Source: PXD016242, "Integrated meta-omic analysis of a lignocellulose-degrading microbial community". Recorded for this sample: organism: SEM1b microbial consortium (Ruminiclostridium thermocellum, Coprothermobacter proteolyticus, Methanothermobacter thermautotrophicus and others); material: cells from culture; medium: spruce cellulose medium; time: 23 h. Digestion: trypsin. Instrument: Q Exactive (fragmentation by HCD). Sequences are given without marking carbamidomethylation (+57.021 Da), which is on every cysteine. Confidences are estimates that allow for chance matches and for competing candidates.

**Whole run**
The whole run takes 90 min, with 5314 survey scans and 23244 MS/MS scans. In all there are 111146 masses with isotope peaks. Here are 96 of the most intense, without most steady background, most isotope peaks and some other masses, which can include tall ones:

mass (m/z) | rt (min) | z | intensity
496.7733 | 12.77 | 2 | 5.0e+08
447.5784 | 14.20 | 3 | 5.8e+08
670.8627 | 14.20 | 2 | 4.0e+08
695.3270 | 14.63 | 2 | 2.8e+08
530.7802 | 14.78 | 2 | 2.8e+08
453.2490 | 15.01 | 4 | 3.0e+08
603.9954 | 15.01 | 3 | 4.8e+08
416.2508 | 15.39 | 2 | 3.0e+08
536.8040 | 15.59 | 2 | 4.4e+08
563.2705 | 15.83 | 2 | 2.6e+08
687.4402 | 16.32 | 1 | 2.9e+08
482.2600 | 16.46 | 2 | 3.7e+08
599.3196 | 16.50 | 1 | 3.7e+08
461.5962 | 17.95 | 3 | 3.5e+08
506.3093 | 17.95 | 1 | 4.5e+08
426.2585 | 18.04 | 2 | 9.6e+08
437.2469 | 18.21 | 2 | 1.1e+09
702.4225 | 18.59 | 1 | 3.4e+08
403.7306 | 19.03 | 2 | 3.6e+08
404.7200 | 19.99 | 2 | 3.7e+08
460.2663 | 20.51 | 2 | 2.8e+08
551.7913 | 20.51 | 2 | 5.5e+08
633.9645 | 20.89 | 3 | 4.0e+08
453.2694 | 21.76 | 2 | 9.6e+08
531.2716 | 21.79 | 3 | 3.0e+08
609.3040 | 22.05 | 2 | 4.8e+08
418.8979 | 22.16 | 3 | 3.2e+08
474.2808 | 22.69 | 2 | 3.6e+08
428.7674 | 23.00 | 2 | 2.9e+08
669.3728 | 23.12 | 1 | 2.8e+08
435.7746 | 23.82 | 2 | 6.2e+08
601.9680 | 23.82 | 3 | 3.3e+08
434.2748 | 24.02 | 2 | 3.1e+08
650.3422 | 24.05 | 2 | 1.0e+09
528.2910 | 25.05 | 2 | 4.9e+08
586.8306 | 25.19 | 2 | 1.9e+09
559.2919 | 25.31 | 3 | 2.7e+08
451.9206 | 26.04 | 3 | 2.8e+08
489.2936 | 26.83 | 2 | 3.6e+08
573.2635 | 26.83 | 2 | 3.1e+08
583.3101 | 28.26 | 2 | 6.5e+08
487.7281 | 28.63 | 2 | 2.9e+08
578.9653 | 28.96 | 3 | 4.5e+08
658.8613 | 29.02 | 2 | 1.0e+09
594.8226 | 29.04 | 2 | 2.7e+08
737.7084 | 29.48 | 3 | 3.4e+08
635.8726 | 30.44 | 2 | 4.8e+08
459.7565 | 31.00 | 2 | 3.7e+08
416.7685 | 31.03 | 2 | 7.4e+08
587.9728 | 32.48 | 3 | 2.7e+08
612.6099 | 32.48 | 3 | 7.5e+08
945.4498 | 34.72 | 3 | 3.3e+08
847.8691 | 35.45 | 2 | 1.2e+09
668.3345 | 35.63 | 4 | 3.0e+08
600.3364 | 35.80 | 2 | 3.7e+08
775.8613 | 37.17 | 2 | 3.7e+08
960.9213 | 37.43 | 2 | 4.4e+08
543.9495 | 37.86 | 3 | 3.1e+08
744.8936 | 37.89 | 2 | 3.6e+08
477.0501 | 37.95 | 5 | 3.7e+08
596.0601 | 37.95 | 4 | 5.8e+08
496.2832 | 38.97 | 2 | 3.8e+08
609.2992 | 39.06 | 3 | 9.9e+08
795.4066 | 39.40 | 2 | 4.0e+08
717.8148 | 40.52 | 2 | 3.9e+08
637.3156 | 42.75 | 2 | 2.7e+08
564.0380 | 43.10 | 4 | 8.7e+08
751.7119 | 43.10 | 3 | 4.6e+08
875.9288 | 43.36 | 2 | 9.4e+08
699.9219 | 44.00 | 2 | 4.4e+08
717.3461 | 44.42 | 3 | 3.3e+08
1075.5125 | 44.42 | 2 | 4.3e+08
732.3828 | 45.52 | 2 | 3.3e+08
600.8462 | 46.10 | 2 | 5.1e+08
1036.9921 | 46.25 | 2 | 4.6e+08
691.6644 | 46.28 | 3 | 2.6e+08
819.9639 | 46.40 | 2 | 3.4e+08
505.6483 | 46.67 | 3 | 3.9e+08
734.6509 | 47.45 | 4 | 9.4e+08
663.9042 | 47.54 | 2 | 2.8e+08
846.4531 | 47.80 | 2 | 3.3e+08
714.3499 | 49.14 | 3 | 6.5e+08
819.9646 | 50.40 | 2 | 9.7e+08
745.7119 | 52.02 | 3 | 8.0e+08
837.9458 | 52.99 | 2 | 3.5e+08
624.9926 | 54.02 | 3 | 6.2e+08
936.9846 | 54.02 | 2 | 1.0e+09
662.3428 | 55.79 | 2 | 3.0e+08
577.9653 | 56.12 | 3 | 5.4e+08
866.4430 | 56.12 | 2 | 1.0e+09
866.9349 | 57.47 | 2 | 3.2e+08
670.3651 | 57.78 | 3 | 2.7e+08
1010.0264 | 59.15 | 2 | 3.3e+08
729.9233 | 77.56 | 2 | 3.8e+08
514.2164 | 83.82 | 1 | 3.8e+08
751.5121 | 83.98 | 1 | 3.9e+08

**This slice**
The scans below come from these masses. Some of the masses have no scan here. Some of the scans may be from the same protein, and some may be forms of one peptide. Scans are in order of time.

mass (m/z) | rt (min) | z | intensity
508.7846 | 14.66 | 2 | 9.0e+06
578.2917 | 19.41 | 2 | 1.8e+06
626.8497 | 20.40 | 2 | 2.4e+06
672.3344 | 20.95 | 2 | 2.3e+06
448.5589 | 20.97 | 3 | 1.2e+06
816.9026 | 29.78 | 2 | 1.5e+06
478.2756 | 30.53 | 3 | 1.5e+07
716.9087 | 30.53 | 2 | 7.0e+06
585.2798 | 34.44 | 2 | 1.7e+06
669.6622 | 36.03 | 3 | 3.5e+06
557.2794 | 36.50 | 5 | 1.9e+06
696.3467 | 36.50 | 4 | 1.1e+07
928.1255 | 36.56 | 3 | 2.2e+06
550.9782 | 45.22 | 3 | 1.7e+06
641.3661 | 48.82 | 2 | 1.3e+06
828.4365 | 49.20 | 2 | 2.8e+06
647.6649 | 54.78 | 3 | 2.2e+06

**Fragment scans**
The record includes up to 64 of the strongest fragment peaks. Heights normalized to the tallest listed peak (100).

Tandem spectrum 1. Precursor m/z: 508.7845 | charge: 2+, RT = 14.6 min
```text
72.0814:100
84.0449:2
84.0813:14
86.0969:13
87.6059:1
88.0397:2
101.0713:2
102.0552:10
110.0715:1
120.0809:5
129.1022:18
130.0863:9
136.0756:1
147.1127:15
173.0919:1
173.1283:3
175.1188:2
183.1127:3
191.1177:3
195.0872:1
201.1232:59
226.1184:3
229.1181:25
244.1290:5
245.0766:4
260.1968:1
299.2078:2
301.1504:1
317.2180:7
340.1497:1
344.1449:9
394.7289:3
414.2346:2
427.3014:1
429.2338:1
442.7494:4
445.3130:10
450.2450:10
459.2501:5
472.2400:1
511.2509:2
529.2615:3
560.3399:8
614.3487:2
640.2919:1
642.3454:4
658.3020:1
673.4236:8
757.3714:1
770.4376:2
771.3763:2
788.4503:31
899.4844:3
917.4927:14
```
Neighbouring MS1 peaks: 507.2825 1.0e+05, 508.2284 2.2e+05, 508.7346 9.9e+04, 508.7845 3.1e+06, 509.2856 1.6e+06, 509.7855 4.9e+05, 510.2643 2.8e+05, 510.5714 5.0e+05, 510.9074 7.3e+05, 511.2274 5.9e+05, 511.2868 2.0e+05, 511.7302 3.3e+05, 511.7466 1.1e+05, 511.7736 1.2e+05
Candidate peptides:
- VEDIDKGIK, near certain, 99%
Interpreted peaks:
y1 147.1127
y2 260.1968
y3 317.2180
y4 445.3130
y5 560.3399
y6 673.4236
y7 788.4503
y7++ 394.7289
y8 917.4927
y8++ 459.2501
b2 229.1181
b3 344.1449
b7 757.3714
y1-H2O 129.1022
y1-NH3 130.0863
y3-H2O 299.2078
y4-H2O 427.3014
y7-H2O 770.4376
y8-H2O 899.4844
y8-H2O++ 450.2450
a2 201.1232
int DK 244.1290
int ED 245.0766
int DKG 301.1504
int IDKG 414.2346
int DIDK 472.2400
V immonium 72.0814
E-H2O immonium 84.0449
K-NH3 immonium 84.0813
L/I immonium 86.0969
D immonium 88.0397
E immonium 102.0552

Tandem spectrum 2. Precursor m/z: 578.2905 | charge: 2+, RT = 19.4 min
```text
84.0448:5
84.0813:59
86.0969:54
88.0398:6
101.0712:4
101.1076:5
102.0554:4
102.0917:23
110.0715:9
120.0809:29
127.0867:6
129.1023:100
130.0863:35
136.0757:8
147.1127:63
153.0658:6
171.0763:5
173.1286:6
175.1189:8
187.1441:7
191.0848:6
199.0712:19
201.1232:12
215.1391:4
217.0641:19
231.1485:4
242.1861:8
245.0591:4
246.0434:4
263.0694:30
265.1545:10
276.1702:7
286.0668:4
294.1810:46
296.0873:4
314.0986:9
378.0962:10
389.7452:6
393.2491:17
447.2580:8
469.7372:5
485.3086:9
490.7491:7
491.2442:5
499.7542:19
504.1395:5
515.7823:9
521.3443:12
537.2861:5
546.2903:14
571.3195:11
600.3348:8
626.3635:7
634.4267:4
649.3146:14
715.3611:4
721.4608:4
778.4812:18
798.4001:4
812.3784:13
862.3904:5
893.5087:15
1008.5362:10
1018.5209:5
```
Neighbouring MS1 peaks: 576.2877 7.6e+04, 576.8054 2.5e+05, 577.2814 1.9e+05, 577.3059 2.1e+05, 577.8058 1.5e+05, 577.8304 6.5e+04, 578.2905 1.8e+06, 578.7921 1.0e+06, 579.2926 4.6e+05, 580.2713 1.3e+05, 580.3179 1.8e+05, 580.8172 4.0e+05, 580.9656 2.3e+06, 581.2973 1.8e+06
Candidate peptides:
- M[+15.9949]DDGSVK[+14.0157]VFK, toss-up, 40%
Interpreted peaks:
y1 147.1127
y2 294.1810
y3 393.2491
y5 634.4267
y6 721.4608
y7 778.4812
y7++ 389.7452
y8 893.5087
y8++ 447.2580
y9 1008.5362
b2 263.0694
b3 378.0962
b8 862.3904
y1-H2O 129.1023
y1-NH3 130.0863
y2-H2O 276.1702
b2-CH4SO 199.0712
b2-H2O 245.0591
b3-CH4SO 314.0986
b5-H2O 504.1395
b8-CH4SO 798.4001
prec-CH4SO++ 546.2903
K-NH3 immonium 84.0813
D immonium 88.0398
K immonium 101.1076
F immonium 120.0809

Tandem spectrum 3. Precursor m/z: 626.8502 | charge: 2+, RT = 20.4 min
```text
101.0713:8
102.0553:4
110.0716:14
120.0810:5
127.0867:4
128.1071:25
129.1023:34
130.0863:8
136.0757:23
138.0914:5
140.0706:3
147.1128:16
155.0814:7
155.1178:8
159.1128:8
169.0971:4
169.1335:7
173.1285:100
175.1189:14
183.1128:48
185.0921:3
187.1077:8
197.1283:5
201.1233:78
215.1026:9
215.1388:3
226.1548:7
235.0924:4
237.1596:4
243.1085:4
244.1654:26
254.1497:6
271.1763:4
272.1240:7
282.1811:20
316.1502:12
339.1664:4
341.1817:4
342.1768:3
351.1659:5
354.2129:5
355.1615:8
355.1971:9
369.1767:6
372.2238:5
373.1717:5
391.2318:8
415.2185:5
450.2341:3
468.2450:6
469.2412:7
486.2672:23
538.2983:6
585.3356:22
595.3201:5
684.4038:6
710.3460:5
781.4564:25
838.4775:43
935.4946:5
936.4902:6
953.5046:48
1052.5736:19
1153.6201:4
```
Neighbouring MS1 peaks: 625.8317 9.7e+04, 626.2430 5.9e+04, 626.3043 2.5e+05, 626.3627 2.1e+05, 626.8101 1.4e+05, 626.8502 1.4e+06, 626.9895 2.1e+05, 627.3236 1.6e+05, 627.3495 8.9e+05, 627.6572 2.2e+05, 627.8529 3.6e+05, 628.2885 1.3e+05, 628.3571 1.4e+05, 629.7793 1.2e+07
Candidate peptides:
- VTVDGPVVNQPK, near certain, 99%
Interpreted peaks:
y1 147.1128
y2 244.1654
y3 372.2238
y4 486.2672
y5 585.3356
y6 684.4038
y7 781.4564
y7++ 391.2318
y8 838.4775
y9 953.5046
y10 1052.5736
y11 1153.6201
b2 201.1233
b4 415.2185
y1-H2O 129.1023
y1-NH3 130.0863
y2-H2O 226.1548
y3-H2O 354.2129
y3-NH3 355.1971
y4-NH3 469.2412
y9-H2O 935.4946
b2-H2O 183.1128
b3-H2O 282.1811
a2 173.1285
int GP-CO 127.0867
int GP 155.0814
int PV-CO 169.1335
int VD-CO 187.1077
int PV 197.1283
int VD 215.1026
int NQ 243.1085
int GPV 254.1497
int VDG 272.1240
int TVD 316.1502
int VNQ 342.1768
int VDGP 369.1767
int TVDG 373.1717
int PVVNQ 538.2983
Q immonium 101.0713
y9-H2O isotope 936.4902

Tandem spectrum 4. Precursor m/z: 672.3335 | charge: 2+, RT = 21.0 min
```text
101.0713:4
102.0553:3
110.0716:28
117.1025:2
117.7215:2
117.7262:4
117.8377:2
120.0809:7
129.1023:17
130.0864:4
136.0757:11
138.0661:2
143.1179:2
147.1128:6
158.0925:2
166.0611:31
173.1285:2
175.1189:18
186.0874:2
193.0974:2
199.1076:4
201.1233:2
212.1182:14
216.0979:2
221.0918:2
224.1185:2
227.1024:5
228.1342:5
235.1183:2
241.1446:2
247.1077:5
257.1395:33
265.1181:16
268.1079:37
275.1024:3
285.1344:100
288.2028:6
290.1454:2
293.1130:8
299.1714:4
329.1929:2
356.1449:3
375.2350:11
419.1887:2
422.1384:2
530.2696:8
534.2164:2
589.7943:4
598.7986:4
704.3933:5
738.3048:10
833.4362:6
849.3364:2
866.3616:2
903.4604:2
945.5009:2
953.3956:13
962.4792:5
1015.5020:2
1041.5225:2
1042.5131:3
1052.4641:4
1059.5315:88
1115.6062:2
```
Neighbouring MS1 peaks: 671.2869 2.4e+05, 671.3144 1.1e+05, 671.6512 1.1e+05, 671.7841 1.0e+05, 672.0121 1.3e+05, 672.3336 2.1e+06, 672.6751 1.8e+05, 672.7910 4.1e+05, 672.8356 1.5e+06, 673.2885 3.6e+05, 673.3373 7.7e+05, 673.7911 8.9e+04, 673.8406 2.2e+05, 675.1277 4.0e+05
Candidate peptides:
- FHPEETIDTVR, near certain, 99%
Interpreted peaks:
y1 175.1189
y3 375.2350
y6 704.3933
y7 833.4362
y8 962.4792
y9 1059.5315
y9++ 530.2696
y10++ 598.7986
b2 285.1344
y1-NH3 158.0925
y9-H2O 1041.5225
y9-NH3 1042.5131
y10-H2O++ 589.7943
b9-H2O 1052.4641
a2 257.1395
int TV-CO 173.1285
int PE-CO 199.1076
int TV 201.1233
int PE 227.1024
int HP 235.1183
int PEE 356.1449
E immonium 102.0553
H immonium 110.0716
F immonium 120.0809

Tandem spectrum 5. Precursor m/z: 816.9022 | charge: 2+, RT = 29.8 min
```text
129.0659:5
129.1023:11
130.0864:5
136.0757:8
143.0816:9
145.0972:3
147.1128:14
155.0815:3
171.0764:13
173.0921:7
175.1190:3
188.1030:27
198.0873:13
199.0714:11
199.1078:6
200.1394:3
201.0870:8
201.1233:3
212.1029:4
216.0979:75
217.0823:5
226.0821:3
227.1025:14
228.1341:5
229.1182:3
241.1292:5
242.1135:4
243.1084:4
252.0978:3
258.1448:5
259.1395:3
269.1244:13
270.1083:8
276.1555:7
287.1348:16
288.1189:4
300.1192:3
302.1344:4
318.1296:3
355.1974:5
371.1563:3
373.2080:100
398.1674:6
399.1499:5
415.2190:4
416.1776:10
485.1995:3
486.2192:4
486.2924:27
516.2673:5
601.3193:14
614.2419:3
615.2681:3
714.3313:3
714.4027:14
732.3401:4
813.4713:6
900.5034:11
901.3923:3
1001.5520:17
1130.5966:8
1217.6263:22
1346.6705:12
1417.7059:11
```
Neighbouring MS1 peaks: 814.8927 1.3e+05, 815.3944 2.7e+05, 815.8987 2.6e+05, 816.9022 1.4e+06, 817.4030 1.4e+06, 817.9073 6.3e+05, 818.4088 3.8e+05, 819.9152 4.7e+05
Candidate peptides:
- NTAESETSVLDIPEK, near certain, 99%
Interpreted peaks:
y1 147.1128
y2 276.1555
y3 373.2080
y4 486.2924
y5 601.3193
y6 714.4027
y7 813.4713
y8 900.5034
y9 1001.5520
y10 1130.5966
y11 1217.6263
y12 1346.6705
y13 1417.7059
b2 216.0979
b3 287.1348
b4 416.1776
y1-H2O 129.1023
y1-NH3 130.0864
y2-H2O 258.1448
y3-H2O 355.1974
b2-H2O 198.0873
b2-NH3 199.0714
b3-H2O 269.1244
b3-NH3 270.1083
b4-H2O 398.1674
b4-NH3 399.1499
b5-H2O 485.1995
b6-H2O 614.2419
b9-H2O 901.3923
a2 188.1030
a3 259.1395
int TA-CO 145.0972
int TA-H2O 155.0815
int TA 173.0921
int PE-CO 199.1078
int AE 201.0870
int LD-CO 201.1233
int ES 217.0823
int PE 227.1025
int LD 229.1182
int AES 288.1189
int SET-H2O 300.1192
int TAE 302.1344
int SET 318.1296
int SVLD 415.2190

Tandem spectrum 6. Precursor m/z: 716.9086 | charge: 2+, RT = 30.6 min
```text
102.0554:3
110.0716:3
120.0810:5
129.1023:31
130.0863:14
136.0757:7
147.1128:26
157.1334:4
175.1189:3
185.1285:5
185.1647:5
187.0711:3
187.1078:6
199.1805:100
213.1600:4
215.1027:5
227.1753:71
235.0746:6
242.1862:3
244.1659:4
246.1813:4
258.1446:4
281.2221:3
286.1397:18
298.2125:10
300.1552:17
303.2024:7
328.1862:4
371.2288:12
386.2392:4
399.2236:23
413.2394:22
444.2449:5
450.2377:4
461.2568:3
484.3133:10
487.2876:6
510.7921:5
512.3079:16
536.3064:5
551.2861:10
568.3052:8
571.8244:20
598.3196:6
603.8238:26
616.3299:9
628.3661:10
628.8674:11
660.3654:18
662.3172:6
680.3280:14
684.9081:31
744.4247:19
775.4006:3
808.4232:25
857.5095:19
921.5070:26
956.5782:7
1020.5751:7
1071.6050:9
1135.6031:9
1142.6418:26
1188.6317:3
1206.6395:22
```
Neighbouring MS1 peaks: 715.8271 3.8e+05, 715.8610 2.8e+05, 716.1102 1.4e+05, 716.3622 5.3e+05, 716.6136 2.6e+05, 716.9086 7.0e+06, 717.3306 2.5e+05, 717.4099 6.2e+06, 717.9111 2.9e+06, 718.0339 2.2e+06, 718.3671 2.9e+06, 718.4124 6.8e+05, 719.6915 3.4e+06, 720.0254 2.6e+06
Candidate peptides:
- ILADVIKETM[+15.9949]GVK, near certain, 99%
Interpreted peaks:
y1 147.1128
y2 246.1813
y3 303.2024
y4 450.2377
y5 551.2861
y6 680.3280
y7 808.4232
y8 921.5070
y8++ 461.2568
y9 1020.5751
y9++ 510.7921
y10 1135.6031
y10++ 568.3052
y11 1206.6395
y11++ 603.8238
y12++ 660.3654
b2 227.1753
b3 298.2125
b4 413.2394
b5 512.3079
y1-H2O 129.1023
y1-NH3 130.0863
y4-CH4SO 386.2392
y5-CH4SO 487.2876
y6-CH4SO 616.3299
y6-H2O 662.3172
y7-CH4SO 744.4247
y8-CH4SO 857.5095
y9-CH4SO 956.5782
y10-CH4SO 1071.6050
y10-CH4SO++ 536.3064
y11-CH4SO 1142.6418
y11-H2O 1188.6317
y11-CH4SO++ 571.8244
y12-CH4SO++ 628.3661
a2 199.1805
a5 484.3133
prec-CH4SO++ 684.9081
int LA-CO 157.1334
int LA 185.1285
int VI-CO 185.1647
int AD 187.0711
int DV-CO 187.1078
int VI 213.1600
int DV 215.1027
int IK 242.1862
int KE 258.1446
int ADV 286.1397
int LAD 300.1552
int DVI 328.1862
int IKE 371.2288
int LADV 399.2236
E immonium 102.0554
y12-CH4SO++ isotope 628.8674

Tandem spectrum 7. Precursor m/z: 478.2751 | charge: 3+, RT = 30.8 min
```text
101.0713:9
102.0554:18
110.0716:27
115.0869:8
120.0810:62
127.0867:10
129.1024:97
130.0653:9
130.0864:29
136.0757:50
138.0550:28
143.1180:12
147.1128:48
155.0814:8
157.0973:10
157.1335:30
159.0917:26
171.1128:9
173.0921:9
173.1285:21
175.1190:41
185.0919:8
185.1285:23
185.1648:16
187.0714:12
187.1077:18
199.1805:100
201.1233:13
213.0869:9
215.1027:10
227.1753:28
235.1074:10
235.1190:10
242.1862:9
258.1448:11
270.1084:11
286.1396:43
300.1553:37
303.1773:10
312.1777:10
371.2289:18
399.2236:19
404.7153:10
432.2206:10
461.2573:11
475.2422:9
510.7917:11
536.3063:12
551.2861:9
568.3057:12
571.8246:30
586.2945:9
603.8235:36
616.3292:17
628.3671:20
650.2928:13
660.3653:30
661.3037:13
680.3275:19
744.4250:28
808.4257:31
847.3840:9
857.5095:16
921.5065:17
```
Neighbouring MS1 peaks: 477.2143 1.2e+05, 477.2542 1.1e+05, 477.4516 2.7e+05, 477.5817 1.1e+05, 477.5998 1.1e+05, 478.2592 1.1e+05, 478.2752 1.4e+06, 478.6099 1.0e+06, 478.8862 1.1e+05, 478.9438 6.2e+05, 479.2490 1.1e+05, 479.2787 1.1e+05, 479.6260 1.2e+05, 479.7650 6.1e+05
The same neutral mass as scan 6, in a different charge state and at about the same time. Shared peaks include scan 6's y6, y7, y8, y8++, y9++, y10++, y11++ and y12++.
Candidate peptides:
- ILADVIKETM[+15.9949]GVK, near certain, 99%
Interpreted peaks:
y1 147.1128
y5 551.2861
y6 680.3275
y7 808.4257
y7++ 404.7153
y8 921.5065
y8++ 461.2573
y9++ 510.7917
y10++ 568.3057
y11++ 603.8235
y12++ 660.3653
b2 227.1753
y1-H2O 129.1024
y1-NH3 130.0864
y6-CH4SO 616.3292
y7-CH4SO 744.4250
y8-CH4SO 857.5095
y10-CH4SO++ 536.3063
y11-CH4SO++ 571.8246
y12-CH4SO++ 628.3671
a2 199.1805
int ADV 286.1396
int LAD 300.1553
int IKE 371.2289
int LADV 399.2236
E immonium 102.0554

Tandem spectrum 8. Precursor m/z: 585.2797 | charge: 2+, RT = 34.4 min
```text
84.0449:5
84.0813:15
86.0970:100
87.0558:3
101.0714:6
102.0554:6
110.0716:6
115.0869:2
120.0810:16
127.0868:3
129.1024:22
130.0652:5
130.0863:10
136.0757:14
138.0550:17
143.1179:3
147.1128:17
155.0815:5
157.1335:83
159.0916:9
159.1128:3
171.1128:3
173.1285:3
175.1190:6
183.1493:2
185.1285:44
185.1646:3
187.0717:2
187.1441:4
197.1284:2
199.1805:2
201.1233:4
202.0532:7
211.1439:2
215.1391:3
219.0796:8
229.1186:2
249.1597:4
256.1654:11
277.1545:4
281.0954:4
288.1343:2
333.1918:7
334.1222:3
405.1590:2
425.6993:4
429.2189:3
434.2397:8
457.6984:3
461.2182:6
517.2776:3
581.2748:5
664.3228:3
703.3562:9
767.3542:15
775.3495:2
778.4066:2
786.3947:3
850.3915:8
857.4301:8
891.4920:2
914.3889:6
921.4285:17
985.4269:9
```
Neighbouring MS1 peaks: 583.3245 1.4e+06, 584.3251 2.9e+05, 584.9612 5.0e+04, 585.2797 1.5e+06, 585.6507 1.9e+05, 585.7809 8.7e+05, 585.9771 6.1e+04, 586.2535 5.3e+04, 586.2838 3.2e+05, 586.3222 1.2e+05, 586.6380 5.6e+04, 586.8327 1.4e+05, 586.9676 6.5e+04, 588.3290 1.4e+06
Candidate peptides:
- ALAM[+15.9949]WM[+15.9949]TWK, near certain, 99%
Interpreted peaks:
y1 147.1128
y2 333.1918
y3 434.2397
y4 581.2748
y5 767.3542
y6 914.3889
y6++ 457.6984
y7 985.4269
b2 185.1285
b3 256.1654
y1-H2O 129.1024
y1-NH3 130.0863
y4-CH4SO 517.2776
y5-CH4SO 703.3562
y6-CH4SO 850.3915
y6-CH4SO++ 425.6993
y7-CH4SO 921.4285
a2 157.1335
int AM[+15.9949] 219.0796
int TW 288.1343
int M[+15.9949]W 334.1222
int AM[+15.9949]W 405.1590
K-NH3 immonium 84.0813
L/I immonium 86.0970
W immonium 159.0916

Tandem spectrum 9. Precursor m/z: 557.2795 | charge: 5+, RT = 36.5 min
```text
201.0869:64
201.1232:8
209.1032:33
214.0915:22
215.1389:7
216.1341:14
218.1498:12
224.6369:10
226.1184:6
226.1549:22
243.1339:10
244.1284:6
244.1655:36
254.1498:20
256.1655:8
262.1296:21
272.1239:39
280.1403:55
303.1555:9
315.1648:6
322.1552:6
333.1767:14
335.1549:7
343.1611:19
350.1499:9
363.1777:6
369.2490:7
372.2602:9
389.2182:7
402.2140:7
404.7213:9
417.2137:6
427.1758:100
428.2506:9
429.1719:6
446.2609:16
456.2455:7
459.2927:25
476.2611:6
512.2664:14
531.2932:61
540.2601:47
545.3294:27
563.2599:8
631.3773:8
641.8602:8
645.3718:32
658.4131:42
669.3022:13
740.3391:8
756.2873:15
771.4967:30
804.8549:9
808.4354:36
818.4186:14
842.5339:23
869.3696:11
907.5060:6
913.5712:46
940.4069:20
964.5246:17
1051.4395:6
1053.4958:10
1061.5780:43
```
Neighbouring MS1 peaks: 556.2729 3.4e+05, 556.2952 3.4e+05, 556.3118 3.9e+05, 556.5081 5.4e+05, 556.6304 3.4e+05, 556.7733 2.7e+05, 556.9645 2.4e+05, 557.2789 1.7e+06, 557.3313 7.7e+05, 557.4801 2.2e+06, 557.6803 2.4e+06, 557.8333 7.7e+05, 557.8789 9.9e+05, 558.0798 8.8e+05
Candidate peptides:
- HAAM[+15.9949]LEALDKYM[+15.9949]SDIPGVYWSKPK, near certain, 99%
Interpreted peaks:
y2 244.1655
y3 372.2602
y4 459.2927
y5 645.3718
y6 808.4354
y6++ 404.7213
y7 907.5060
y8 964.5246
y9 1061.5780
y9++ 531.2932
b2 209.1032
b3 280.1403
b4 427.1758
b4++ 214.0915
b5 540.2601
b6 669.3022
b6++ 335.1549
b7 740.3391
b14++ 804.8549
y2-H2O 226.1549
b3-H2O 262.1296
b4-CH4SO 363.1777
b5-CH4SO 476.2611
a5 512.2664
int EA 201.0869
int LE-CO 215.1389
int SK 216.1341
int LE 243.1339
int DK 244.1284
int PGV 254.1498
int YW-CO 322.1552
int YW 350.1499
int WSK 402.2140
int PGVY 417.2137
int ALDK 428.2506

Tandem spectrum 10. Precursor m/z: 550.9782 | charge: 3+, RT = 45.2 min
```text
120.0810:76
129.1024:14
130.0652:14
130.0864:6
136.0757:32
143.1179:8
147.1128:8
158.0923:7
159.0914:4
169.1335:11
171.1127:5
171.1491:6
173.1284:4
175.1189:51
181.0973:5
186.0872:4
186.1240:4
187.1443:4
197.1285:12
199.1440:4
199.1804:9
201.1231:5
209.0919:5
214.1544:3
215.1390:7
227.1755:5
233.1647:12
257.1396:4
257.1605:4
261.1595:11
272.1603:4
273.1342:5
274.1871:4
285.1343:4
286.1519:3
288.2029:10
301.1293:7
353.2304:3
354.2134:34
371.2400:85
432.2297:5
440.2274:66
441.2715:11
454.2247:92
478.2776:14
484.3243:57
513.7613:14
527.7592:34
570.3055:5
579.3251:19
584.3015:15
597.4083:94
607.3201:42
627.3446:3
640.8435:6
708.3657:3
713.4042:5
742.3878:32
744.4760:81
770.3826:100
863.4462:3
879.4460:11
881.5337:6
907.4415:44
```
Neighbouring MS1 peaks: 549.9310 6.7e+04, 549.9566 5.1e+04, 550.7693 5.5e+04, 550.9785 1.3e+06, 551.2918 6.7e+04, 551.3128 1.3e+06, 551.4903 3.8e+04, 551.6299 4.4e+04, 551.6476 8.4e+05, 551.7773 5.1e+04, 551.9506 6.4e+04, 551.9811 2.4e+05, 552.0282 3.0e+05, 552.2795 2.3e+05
Candidate peptides:
- [-17.0265]-QPLREYHFLIPVR, near certain, 99%
Interpreted peaks:
y1 175.1189
y2 274.1871
y3 371.2400
y3++ 186.1240
y4 484.3243
y5 597.4083
y6 744.4760
y7 881.5337
y7++ 441.2715
b2 209.0919
b4 478.2776
b5 607.3201
b6 770.3826
b7 907.4415
b7++ 454.2247
b8++ 527.7592
b9++ 584.3015
b10++ 640.8435
y1-NH3 158.0923
y2-NH3 257.1605
y3-H2O 353.2304
y3-NH3 354.2134
y11-NH3++ 713.4042
a2 181.0973
a5 579.3251
a6 742.3878
a7 879.4460
int PV-CO 169.1335
int PV 197.1285
int LI-CO 199.1804
int LI 227.1755
int FL-CO 233.1647
int HF-CO 257.1396
int FL 261.1595
int YH-CO 273.1342
int HF 285.1343
int RE 286.1519
int YH 301.1293
F immonium 120.0810
Y immonium 136.0757

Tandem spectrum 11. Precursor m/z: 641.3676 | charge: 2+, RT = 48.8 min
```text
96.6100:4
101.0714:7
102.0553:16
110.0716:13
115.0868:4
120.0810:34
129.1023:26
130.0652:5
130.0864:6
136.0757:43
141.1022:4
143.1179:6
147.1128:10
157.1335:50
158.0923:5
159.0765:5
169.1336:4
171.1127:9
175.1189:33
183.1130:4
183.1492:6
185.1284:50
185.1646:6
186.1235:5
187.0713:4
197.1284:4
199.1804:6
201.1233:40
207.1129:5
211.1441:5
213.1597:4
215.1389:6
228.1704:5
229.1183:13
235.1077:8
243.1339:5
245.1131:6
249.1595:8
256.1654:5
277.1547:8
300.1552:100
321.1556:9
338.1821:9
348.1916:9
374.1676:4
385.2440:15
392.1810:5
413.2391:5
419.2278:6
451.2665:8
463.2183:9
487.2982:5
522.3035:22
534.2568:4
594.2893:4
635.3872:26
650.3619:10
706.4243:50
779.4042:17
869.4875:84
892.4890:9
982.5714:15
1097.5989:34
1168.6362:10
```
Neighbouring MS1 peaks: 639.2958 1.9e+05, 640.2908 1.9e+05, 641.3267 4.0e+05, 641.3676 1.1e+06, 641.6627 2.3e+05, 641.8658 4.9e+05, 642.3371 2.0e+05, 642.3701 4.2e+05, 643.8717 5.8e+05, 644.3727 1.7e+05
Candidate peptides:
- LADIYALAIYR, near certain, 99%
Interpreted peaks:
y1 175.1189
y2 338.1821
y3 451.2665
y4 522.3035
y5 635.3872
y6 706.4243
y7 869.4875
y8 982.5714
y9 1097.5989
y10 1168.6362
b2 185.1284
b3 300.1552
b4 413.2391
y1-NH3 158.0923
y2-NH3 321.1556
a2 157.1335
a4 385.2440
int AD 187.0713
int DI-CO 201.1233
int YA-CO 207.1129
int DI 229.1183
int YA 235.1077
int IY-CO 249.1595
int ALA 256.1654
int IY 277.1547
int IYA 348.1916
int DIY 392.1810
int YALA 419.2278
int ADIY 463.2183
Y immonium 136.0757
Another precursor seems to contribute: TGNTPLEAM[+15.9949]VIEYAQLR (3+, m/z 641.33): b2 159.0765, b4 374.1676, y4 487.2982, y5 650.3619, y6 779.4042, y7 892.4890

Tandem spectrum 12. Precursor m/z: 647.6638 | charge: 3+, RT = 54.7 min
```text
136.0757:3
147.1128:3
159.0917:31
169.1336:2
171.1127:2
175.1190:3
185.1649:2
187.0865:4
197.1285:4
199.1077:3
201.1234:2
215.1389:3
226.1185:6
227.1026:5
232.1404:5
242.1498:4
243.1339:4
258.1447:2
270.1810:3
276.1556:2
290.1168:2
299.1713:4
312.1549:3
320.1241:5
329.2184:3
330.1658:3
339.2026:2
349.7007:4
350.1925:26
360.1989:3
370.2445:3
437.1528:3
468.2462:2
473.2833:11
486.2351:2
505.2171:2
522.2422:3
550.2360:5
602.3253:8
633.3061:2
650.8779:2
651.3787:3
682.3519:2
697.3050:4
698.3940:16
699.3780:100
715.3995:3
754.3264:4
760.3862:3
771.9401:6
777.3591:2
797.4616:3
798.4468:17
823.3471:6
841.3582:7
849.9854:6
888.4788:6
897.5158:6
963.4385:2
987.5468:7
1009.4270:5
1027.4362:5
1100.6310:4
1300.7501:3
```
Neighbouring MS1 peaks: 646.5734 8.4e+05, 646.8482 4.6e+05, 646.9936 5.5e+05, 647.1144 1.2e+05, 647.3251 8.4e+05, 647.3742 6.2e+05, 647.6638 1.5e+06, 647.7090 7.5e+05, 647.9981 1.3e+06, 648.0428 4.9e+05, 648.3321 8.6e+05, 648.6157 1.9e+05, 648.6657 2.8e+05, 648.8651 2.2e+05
Candidate peptides: none found
A peptide near this m/z would explain some peaks: GAIGVIESLIVKEQNLEK (3+, m/z 647.38): y1 147.1128, b3 242.1498, y2 276.1556, b4 299.1713, y6 760.3862, y7 888.4788, y8 987.5468, y9 1100.6310, y11 1300.7501

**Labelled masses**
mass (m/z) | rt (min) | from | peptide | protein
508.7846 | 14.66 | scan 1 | VEDIDKGIK | Aminotransferase, class I (B5Y814)
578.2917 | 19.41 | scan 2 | M[+15.9949]DDGSVK[+14.0157]VFK (only a guess) | gdhA, if the peptide is right
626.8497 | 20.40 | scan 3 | VTVDGPVVNQPK | rnfC
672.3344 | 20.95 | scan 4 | FHPEETIDTVR | gdhA
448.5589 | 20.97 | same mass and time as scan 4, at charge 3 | FHPEETIDTVR | gdhA
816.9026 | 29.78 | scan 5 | NTAESETSVLDIPEK | rnfC
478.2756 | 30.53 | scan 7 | ILADVIKETM[+15.9949]GVK | Aminotransferase, class I (B5Y814)
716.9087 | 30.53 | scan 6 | ILADVIKETM[+15.9949]GVK | Aminotransferase, class I (B5Y814)
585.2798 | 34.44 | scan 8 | ALAM[+15.9949]WM[+15.9949]TWK | gdhA
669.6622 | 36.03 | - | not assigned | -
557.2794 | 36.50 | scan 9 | HAAM[+15.9949]LEALDKYM[+15.9949]SDIPGVYWSKPK | Aminotransferase, class I (B5Y814)
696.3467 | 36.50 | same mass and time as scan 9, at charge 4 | HAAM[+15.9949]LEALDKYM[+15.9949]SDIPGVYWSKPK | Aminotransferase, class I (B5Y814)
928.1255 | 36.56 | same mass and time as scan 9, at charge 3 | HAAM[+15.9949]LEALDKYM[+15.9949]SDIPGVYWSKPK | Aminotransferase, class I (B5Y814)
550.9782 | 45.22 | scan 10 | [-17.0265]-QPLREYHFLIPVR | gdhA
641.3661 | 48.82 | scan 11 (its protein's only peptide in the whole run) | LADIYALAIYR | Sensory transduction regulatory protein (O27792) (rests on one peptide)
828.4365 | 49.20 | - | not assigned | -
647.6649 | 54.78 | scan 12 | not assigned | -

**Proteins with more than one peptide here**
- Scans 1, 6, 7 and 9: 3 peptides of Aminotransferase, class I (COPRO5265_0556, B5Y814, Coprothermobacter proteolyticus). These scans cover residues 308-331 and 385-406 of its 406 residues.
- Scans 3 and 5: 2 peptides of Ion-translocating oxidoreductase complex subunit C (rnfC, L7VRW4, Thermoclostridium stercorarium). These scans cover residues 18-32 and 285-296 of its 438 residues.
- Scans 4, 8 and 10: 3 peptides of Glutamate dehydrogenase (gdhA, L7VIT7, Thermoclostridium stercorarium). These scans cover residues 35-47 and 76-95 of its 422 residues. Scan 2 may belong here too.